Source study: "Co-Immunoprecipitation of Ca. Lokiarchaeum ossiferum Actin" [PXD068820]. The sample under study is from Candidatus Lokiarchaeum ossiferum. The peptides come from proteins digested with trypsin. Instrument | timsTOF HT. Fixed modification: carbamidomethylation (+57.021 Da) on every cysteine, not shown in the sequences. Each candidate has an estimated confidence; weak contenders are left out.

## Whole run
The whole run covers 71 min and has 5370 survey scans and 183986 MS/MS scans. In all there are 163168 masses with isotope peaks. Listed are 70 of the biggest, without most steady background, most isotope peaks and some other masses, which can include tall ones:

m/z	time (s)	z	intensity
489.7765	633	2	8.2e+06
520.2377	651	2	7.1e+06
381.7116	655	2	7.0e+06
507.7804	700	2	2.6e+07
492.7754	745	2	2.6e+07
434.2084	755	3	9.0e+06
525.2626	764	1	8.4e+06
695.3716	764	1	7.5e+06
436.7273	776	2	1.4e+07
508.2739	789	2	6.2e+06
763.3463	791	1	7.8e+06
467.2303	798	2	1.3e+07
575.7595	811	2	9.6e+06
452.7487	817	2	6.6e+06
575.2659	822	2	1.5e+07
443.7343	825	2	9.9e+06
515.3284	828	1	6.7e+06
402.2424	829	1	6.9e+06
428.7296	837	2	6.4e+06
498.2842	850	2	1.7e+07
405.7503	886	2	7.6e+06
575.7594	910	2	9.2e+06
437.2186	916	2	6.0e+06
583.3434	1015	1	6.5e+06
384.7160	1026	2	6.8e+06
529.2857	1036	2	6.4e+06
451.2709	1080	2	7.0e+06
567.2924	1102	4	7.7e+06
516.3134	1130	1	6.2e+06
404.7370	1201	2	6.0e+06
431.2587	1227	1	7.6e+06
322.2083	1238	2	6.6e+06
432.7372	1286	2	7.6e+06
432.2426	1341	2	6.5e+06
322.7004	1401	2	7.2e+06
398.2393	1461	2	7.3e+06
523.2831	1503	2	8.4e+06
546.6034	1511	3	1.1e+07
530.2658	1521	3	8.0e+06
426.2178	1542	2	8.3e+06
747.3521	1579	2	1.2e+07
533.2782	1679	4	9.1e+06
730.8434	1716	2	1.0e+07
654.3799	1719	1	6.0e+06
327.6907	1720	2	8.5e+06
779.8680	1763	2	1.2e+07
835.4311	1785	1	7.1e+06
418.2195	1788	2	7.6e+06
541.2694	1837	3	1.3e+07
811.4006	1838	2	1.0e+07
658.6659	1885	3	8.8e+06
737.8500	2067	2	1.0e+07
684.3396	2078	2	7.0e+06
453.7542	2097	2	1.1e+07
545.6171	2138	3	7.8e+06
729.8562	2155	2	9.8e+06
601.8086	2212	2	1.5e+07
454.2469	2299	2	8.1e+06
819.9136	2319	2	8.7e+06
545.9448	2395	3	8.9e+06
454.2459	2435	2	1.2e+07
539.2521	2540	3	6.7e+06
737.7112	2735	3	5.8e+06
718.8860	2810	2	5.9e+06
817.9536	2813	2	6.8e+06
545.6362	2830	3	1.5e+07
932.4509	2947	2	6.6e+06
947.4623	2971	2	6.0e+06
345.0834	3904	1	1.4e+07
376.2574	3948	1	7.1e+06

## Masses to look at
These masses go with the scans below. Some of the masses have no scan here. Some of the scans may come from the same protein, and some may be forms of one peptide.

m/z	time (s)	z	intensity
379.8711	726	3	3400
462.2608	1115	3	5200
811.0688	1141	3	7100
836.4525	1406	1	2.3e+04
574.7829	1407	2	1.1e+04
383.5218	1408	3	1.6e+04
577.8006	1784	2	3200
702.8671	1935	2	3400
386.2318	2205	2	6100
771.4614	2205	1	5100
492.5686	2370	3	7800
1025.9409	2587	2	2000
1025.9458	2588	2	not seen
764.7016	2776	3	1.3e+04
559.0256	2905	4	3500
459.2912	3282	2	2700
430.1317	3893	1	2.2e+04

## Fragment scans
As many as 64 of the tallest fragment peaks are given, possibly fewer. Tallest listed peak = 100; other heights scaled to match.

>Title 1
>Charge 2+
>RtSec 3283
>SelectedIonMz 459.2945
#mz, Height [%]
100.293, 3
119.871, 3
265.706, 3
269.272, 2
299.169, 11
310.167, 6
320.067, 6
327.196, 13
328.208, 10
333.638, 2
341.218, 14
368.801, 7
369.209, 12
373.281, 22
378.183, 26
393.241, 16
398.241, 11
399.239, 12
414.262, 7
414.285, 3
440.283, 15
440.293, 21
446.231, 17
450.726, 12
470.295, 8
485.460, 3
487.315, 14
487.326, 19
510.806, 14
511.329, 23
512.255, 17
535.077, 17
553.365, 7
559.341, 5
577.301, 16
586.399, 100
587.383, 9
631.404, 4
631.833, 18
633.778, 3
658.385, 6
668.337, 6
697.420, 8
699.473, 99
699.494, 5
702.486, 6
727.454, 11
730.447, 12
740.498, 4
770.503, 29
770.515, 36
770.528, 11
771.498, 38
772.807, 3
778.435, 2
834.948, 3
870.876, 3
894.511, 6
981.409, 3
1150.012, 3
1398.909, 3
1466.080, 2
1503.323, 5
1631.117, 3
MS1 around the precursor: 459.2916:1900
What each peak is: y5+ = 586.40 | y6+ = 699.47 | y7+ = 770.52 | y3+ = 373.28 | y4+ = 487.33 | NLL internal = 341.22 | AIVN internal = 398.24 | y4-NH3+ = 470.30 | b6+ = 658.39
Match: FAIVNLLK - fairly high, 90%
From: HTH arsR-type domain-containing protein (NEF87_003934, A0ABY6HVV6)

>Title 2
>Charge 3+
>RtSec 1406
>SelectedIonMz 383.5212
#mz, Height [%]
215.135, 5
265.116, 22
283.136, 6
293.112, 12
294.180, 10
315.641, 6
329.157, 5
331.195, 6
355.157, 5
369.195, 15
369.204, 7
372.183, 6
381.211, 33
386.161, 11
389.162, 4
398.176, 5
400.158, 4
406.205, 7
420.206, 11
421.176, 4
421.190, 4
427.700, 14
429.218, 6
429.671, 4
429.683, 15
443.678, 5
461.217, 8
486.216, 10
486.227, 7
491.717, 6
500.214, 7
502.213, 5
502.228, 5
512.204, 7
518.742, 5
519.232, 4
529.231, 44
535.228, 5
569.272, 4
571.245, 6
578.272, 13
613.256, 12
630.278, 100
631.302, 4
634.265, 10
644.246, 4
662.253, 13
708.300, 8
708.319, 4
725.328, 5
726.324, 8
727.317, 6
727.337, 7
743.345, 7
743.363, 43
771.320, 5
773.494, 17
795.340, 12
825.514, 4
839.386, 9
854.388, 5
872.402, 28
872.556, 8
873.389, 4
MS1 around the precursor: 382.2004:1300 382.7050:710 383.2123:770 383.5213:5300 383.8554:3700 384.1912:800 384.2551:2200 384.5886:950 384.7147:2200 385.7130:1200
What each peak is: y5+ = 630.28 | y4+ = 529.23 | y6+ = 743.36 | y7+ = 872.40 | y4++ = 265.12 | y3+ = 369.20 | y7-H2O++ = 427.70 | YE internal = 293.11 | y5-NH3+ = 613.26 | y6-NH3+ = 726.32 | y4-NH3+ = 512.20 | b3+ = 406.21 | y6++ = 372.18 | y5++ = 315.64 | y7-H2O+ = 854.39
Match: IYEITCHGR - high, 99%
From: pyruvate synthase (NEF87_002419, A0ABY6HRJ8)

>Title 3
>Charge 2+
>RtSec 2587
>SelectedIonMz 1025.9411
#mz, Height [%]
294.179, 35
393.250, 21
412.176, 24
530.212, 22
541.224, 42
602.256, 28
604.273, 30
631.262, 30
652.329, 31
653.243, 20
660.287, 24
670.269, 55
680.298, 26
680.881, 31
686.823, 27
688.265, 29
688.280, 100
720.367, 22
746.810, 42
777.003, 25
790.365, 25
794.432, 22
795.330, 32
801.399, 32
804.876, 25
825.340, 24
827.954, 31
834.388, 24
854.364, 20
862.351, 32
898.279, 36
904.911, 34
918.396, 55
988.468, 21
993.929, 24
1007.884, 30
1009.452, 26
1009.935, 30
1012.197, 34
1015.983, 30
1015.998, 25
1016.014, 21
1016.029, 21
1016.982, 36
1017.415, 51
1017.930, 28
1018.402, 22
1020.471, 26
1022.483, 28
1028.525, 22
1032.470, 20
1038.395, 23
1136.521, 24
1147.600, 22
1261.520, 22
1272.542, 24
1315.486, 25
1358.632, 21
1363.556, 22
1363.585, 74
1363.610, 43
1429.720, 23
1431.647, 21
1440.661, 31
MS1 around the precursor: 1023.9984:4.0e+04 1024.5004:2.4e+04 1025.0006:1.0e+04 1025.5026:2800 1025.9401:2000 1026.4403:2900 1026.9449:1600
What each peak is: b6+ = 688.28 | y11+ = 1363.59 | b6-H2O+ = 670.27 | precursor-NH3++ = 1017.42 | b5-H2O+ = 541.22 | y12++ = 746.81 | y13-NH3++ = 795.33 | y8+ = 1020.47 | b11-NH3+ = 1315.49 | y7+ = 834.39
Match: ESIDNEPMDWDNTEISR - fairly high, 90%
From: Uncharacterized protein (NEF87_003770, A0ABY6HVD5)

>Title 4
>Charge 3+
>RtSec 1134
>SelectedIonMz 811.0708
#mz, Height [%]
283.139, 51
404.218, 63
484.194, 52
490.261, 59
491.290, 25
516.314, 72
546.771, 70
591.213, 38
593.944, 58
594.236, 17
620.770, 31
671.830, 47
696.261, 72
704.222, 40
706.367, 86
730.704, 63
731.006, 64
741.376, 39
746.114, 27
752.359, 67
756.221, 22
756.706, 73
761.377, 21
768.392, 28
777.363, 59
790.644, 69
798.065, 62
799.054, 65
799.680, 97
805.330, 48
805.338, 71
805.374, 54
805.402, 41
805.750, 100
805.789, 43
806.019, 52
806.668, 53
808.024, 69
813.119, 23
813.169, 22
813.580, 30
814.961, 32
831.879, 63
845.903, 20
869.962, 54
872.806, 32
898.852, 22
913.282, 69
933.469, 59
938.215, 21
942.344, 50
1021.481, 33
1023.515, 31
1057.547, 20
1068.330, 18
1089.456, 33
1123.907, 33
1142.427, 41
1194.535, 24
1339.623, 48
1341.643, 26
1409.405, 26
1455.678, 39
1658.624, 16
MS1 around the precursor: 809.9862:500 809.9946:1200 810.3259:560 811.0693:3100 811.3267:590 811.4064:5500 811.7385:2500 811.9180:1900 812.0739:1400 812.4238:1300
What each peak is: no ion series assigned
Match: unidentified

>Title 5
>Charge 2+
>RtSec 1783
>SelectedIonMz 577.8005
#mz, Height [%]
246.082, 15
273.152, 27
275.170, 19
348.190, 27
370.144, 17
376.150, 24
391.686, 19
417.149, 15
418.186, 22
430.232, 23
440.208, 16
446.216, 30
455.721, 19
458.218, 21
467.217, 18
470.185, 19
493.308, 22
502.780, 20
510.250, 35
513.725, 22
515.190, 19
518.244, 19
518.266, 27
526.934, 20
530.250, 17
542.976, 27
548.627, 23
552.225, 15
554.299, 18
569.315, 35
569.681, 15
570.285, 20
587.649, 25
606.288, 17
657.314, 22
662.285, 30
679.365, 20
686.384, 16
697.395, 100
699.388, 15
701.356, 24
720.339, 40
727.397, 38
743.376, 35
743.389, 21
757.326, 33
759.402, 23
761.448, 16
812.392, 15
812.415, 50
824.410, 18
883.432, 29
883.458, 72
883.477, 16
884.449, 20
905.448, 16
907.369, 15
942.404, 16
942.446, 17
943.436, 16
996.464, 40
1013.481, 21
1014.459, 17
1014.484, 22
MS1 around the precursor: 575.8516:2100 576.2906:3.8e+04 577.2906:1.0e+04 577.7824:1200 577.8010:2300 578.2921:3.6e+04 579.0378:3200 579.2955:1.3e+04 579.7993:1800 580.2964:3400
What each peak is: y6+ = 697.40 | y8+ = 883.46 | y7+ = 812.42 | a5+ = 430.23 | b5+ = 458.22 | y6-H2O+ = 679.37 | y2+ = 275.17 | b5-H2O+ = 440.21
Match: ASIADPDLPQK - fairly high, 90%
From: NADPH dehydrogenase (NEF87_004721, A0ABY6I0U1)

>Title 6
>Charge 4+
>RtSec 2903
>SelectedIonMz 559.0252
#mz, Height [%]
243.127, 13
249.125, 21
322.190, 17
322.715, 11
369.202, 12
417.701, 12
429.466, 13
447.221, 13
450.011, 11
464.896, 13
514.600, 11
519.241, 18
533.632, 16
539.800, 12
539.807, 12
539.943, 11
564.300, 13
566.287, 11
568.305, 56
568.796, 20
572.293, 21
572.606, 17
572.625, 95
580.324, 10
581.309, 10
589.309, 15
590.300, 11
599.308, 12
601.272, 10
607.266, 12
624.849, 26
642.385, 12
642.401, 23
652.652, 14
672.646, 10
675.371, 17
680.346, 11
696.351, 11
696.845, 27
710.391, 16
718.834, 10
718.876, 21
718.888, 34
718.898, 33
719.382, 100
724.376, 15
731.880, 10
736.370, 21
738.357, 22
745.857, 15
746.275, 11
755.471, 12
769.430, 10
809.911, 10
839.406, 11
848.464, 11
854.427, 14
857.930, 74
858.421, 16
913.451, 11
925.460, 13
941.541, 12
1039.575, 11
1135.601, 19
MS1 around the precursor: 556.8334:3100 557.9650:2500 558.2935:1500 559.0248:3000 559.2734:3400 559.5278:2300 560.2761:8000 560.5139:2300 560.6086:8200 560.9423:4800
What each peak is: y14++ = 857.93 | y5+ = 642.40 | y14+++ = 572.29 | b4+ = 519.24 | y6+ = 755.47 | y9++ = 539.81 | y8+ = 941.54 | y15-H2O++ = 913.45 | y13+++ = 539.94
Match: LEFEPFDNYHGELPEIRK - fairly high, 90%
From: Solute-binding protein family 5 domain-containing protein (NEF87_000790, A0ABY6HLW6)

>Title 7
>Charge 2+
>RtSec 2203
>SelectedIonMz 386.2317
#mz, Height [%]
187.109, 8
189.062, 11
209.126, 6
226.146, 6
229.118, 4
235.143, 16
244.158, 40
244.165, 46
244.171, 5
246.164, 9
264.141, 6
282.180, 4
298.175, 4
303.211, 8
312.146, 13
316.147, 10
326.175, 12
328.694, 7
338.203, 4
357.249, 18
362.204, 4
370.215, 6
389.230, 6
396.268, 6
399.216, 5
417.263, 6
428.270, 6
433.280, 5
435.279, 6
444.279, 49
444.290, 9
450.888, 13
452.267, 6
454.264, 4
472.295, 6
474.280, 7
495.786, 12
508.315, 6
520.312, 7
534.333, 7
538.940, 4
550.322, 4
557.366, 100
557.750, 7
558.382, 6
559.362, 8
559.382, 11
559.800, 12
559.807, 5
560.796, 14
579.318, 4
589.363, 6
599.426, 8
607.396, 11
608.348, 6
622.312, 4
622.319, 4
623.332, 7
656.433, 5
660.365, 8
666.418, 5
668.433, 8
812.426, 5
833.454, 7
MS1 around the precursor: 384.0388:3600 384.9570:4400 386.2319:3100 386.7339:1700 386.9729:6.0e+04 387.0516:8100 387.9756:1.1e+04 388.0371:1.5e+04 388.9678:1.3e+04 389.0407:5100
What each peak is: y5+ = 557.37 | y4+ = 444.28 | y2+ = 244.17 | y3+ = 357.25 | a2+ = 187.11 | y6+ = 656.43 | SIP internal = 298.18
Match: DVLSIPK - fairly high, 90%
From: pyruvate synthase (NEF87_002419, A0ABY6HRJ8)

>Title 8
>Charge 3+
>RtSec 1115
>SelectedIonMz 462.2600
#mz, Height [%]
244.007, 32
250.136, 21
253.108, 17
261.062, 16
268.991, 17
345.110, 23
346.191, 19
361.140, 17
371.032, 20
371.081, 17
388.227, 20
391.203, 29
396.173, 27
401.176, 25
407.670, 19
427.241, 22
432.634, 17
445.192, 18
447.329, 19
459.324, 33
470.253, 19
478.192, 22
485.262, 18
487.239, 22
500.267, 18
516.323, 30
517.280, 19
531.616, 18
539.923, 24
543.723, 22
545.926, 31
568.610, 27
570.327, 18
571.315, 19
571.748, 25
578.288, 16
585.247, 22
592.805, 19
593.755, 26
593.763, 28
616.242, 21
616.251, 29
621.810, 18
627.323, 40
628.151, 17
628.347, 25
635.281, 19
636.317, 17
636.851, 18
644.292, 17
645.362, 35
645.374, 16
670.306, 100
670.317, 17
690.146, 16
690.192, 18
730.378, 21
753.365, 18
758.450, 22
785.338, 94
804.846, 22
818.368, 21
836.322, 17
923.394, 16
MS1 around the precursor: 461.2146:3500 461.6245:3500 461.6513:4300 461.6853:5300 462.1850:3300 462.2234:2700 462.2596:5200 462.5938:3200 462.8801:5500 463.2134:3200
What each peak is: b5+ = 627.32 | y5+ = 645.36 | y4+ = 516.32 | y5-NH3+ = 628.35 | y6+ = 758.45 | b4++ = 250.14
Match: IRNDQLENVRK - fairly high, 90%
From: NADPH dehydrogenase (NEF87_004721, A0ABY6I0U1)

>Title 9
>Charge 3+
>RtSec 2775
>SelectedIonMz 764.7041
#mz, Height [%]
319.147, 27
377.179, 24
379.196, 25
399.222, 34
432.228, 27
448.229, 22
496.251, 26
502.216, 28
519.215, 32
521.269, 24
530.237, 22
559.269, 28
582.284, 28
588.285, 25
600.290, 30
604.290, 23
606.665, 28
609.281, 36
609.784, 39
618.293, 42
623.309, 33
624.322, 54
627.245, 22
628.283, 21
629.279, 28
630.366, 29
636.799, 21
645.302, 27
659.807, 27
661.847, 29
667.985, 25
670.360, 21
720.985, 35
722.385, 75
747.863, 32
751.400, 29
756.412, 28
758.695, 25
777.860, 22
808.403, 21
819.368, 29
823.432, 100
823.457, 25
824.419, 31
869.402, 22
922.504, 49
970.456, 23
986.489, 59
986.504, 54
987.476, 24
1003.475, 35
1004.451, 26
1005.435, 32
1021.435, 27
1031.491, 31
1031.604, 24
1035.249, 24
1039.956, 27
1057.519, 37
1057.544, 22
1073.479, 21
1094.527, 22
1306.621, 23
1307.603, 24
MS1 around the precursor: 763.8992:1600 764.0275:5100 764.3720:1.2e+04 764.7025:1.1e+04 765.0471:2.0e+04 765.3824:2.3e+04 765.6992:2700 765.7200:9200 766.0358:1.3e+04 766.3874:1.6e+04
What each peak is: y7+ = 823.43 | y6+ = 722.39 | y8+ = 986.49 | b11++ = 618.29 | b11-NH3++ = 609.78 | y9+ = 1057.52 | b11-H2O++ = 609.28 | y5+ = 623.31 | y18-NH3++ = 1031.49 | b9-H2O++ = 502.22 | b12-NH3++ = 645.30 | b9+ = 1021.44 | precursor-H2O+++ = 758.70 | b3+ = 377.18 | b12+ = 1306.62 | b19++ = 1073.48
Match: NVYFHDGTSLTAYTVQNSFK - fairly high, 90%
From: Solute-binding protein family 5 domain-containing protein (NEF87_000790, A0ABY6HLW6)

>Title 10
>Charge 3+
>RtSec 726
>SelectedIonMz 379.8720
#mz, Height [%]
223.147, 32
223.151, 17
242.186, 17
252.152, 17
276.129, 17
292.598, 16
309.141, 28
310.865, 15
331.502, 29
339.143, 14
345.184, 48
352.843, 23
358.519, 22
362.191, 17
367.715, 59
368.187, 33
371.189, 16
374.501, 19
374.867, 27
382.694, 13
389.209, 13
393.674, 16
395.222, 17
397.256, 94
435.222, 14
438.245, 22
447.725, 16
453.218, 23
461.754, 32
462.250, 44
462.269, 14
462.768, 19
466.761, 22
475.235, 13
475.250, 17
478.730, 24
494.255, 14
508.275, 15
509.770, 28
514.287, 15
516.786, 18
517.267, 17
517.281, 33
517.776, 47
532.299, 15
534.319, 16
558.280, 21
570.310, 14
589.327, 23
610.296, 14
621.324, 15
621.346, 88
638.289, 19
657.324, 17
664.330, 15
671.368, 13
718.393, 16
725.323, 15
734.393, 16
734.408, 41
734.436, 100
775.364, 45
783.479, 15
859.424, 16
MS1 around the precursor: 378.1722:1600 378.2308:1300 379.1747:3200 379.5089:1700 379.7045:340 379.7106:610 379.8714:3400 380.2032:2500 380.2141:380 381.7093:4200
What each peak is: y6+ = 734.44 | y3+ = 397.26 | y5+ = 621.35 | y6++ = 367.72 | y4-NH3+ = 517.28 | y8++ = 461.75 | y9-H2O++ = 516.79 | y2-H2O+ = 242.19 | b5+ = 517.27 | y4+ = 534.32
Match: SQSTISHHIK - high, 98%
From: HTH arsR-type domain-containing protein (NEF87_003934, A0ABY6HVV6)

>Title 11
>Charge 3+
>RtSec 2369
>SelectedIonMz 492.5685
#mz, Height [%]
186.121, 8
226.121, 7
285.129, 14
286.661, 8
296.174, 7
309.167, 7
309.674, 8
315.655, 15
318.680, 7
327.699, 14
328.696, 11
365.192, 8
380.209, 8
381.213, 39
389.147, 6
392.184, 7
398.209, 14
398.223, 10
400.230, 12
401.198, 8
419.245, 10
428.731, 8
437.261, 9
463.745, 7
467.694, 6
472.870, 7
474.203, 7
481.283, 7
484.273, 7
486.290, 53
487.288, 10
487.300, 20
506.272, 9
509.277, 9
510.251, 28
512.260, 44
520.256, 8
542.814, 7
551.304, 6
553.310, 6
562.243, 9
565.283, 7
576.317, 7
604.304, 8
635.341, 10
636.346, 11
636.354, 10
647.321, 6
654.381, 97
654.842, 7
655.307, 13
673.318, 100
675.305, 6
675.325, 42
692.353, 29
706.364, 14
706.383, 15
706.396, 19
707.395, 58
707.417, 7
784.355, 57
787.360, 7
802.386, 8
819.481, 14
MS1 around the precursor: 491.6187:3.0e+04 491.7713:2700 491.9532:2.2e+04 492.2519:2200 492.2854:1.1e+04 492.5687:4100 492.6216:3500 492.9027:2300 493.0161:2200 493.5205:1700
What each peak is: y5+ = 673.32 | y6-NH3+ = 784.36 | b4+ = 512.26 | b5+ = 675.33 | y3+ = 381.21 | y4+ = 510.25 | y5-H2O+ = 655.31 | b3+ = 398.22 | HLN internal = 365.19 | b3-H2O+ = 380.21 | y6++ = 401.20 | y7-NH3++ = 474.20 | y6-H2O++ = 392.18
Match: FHLNYQYESFK - high, 99%
From: Solute-binding protein family 5 domain-containing protein (NEF87_000790, A0ABY6HLW6)

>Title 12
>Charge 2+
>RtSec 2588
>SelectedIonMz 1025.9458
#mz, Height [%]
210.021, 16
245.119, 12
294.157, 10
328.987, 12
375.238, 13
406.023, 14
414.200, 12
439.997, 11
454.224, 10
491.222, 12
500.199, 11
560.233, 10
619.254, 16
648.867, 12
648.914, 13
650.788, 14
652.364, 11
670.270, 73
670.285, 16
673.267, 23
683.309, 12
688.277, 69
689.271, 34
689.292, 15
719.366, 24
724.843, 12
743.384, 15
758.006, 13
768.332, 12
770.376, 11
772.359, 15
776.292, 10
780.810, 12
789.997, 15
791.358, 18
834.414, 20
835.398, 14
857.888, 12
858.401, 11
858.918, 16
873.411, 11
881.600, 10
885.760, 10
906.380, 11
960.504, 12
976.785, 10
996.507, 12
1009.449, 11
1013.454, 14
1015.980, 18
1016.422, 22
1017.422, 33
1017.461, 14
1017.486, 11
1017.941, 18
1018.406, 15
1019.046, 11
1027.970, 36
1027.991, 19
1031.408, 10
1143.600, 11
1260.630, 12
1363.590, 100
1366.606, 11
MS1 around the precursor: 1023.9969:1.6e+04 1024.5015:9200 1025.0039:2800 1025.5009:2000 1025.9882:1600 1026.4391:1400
What each peak is: y11+ = 1363.59 | b6-H2O+ = 670.27 | b6+ = 688.28 | precursor-NH3++ = 1017.42 | y6+ = 719.37 | y3+ = 375.24 | b9+ = 1031.41
Match: ESIDNEPMDWDNTEISR - fairly high, 90%
From: Uncharacterized protein (NEF87_003770, A0ABY6HVD5)

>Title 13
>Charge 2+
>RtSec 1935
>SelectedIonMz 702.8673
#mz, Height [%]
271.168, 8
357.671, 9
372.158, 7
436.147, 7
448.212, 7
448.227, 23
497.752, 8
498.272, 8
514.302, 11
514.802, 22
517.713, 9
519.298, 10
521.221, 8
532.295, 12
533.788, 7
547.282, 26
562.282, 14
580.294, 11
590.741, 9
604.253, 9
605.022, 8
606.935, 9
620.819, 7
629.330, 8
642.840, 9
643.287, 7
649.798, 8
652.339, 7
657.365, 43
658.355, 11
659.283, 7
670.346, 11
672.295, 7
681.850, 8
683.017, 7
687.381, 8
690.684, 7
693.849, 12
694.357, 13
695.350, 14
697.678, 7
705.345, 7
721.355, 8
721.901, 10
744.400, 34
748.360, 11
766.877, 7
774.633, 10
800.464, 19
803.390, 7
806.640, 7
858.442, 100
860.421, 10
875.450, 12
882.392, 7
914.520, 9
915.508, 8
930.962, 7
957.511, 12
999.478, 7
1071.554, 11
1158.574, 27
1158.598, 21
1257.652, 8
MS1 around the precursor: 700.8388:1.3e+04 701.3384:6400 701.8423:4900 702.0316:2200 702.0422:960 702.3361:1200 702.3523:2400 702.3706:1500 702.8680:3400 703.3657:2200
What each peak is: y8+ = 858.44 | y6+ = 657.37 | y7+ = 744.40 | b5+ = 547.28 | precursor-NH3++ = 694.36 | y9+ = 957.51 | b7+ = 748.36 | y10+ = 1071.55 | y12++ = 629.33 | y12+ = 1257.65 | y12-NH3++ = 620.82
Match: FVSNVNSPISNAR - high, 99%
From: GTP-binding protein (NEF87_004652, A0ABY6I1B8)

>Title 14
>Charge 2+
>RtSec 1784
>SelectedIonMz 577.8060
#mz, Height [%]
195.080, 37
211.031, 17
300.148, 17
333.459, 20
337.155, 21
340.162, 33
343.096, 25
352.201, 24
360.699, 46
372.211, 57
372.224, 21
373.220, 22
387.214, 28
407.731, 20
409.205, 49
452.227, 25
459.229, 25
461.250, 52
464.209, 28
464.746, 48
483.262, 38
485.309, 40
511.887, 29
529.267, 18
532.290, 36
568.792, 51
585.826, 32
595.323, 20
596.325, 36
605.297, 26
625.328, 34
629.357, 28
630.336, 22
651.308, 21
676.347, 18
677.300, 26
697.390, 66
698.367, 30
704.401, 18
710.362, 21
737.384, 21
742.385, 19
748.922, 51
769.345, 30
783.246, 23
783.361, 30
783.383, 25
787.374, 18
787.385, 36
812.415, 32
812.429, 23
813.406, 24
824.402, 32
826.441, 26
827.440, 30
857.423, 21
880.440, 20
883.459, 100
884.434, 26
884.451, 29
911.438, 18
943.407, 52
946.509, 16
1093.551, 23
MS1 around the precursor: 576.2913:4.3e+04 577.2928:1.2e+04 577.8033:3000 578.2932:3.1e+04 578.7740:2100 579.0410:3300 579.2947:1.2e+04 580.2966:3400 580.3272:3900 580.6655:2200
The same precursor as scan 5 and at about the same time. The peaks in common include scan 5's y6+, y7+ and y8+.
What each peak is: y8+ = 883.46 | y6+ = 697.39 | y4+ = 485.31 | y7+ = 812.42 | b8+ = 783.38 | y3+ = 372.22 | b9+ = 880.44
Match: ASIADPDLPQK - high, 99%
From: NADPH dehydrogenase (NEF87_004721, A0ABY6I0U1)

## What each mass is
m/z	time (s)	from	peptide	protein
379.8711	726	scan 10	SQSTISHHIK	HTH arsR-type domain-containing protein (A0ABY6HVV6)
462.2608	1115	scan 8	IRNDQLENVRK	NADPH dehydrogenase (A0ABY6I0U1)
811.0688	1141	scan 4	no label	-
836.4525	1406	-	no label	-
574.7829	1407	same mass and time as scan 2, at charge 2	IYEITCHGR	pyruvate synthase (A0ABY6HRJ8)
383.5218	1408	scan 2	IYEITCHGR	pyruvate synthase (A0ABY6HRJ8)
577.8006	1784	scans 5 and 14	ASIADPDLPQK	NADPH dehydrogenase (A0ABY6I0U1)
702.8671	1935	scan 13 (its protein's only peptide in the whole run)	FVSNVNSPISNAR	GTP-binding protein (A0ABY6I1B8) (rests on one peptide)
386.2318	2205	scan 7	DVLSIPK	pyruvate synthase (A0ABY6HRJ8)
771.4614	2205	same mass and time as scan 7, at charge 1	DVLSIPK	pyruvate synthase (A0ABY6HRJ8)
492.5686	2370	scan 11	FHLNYQYESFK	Solute-binding protein family 5 domain-containing protein (A0ABY6HLW6)
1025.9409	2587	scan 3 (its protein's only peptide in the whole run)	ESIDNEPMDWDNTEISR	Uncharacterized protein (A0ABY6HVD5) (rests on one peptide)
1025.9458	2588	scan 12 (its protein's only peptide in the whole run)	ESIDNEPMDWDNTEISR	Uncharacterized protein (A0ABY6HVD5) (rests on one peptide)
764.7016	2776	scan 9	NVYFHDGTSLTAYTVQNSFK	Solute-binding protein family 5 domain-containing protein (A0ABY6HLW6)
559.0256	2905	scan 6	LEFEPFDNYHGELPEIRK	Solute-binding protein family 5 domain-containing protein (A0ABY6HLW6)
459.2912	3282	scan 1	FAIVNLLK	HTH arsR-type domain-containing protein (A0ABY6HVV6)
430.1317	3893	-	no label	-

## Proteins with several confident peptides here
- Scans 1 and 10: 2 peptides of HTH arsR-type domain-containing protein (NEF87_003934, A0ABY6HVV6). These scans cover residues 38-45 and 61-70 of its 113 residues.
- Scans 2 and 7: 2 peptides of pyruvate synthase (NEF87_002419, A0ABY6HRJ8). These scans cover residues 34-42 and 65-71 of its 227 residues.
- Scans 5, 8 and 14: 2 peptides of NADPH dehydrogenase (NEF87_004721, A0ABY6I0U1). These scans cover residues 318-339 of its 696 residues.
- Scans 6, 9 and 11: 3 peptides of Solute-binding protein family 5 domain-containing protein (NEF87_000790, A0ABY6HLW6). These scans cover residues 115-134, 181-191 and 235-252 of its 373 residues.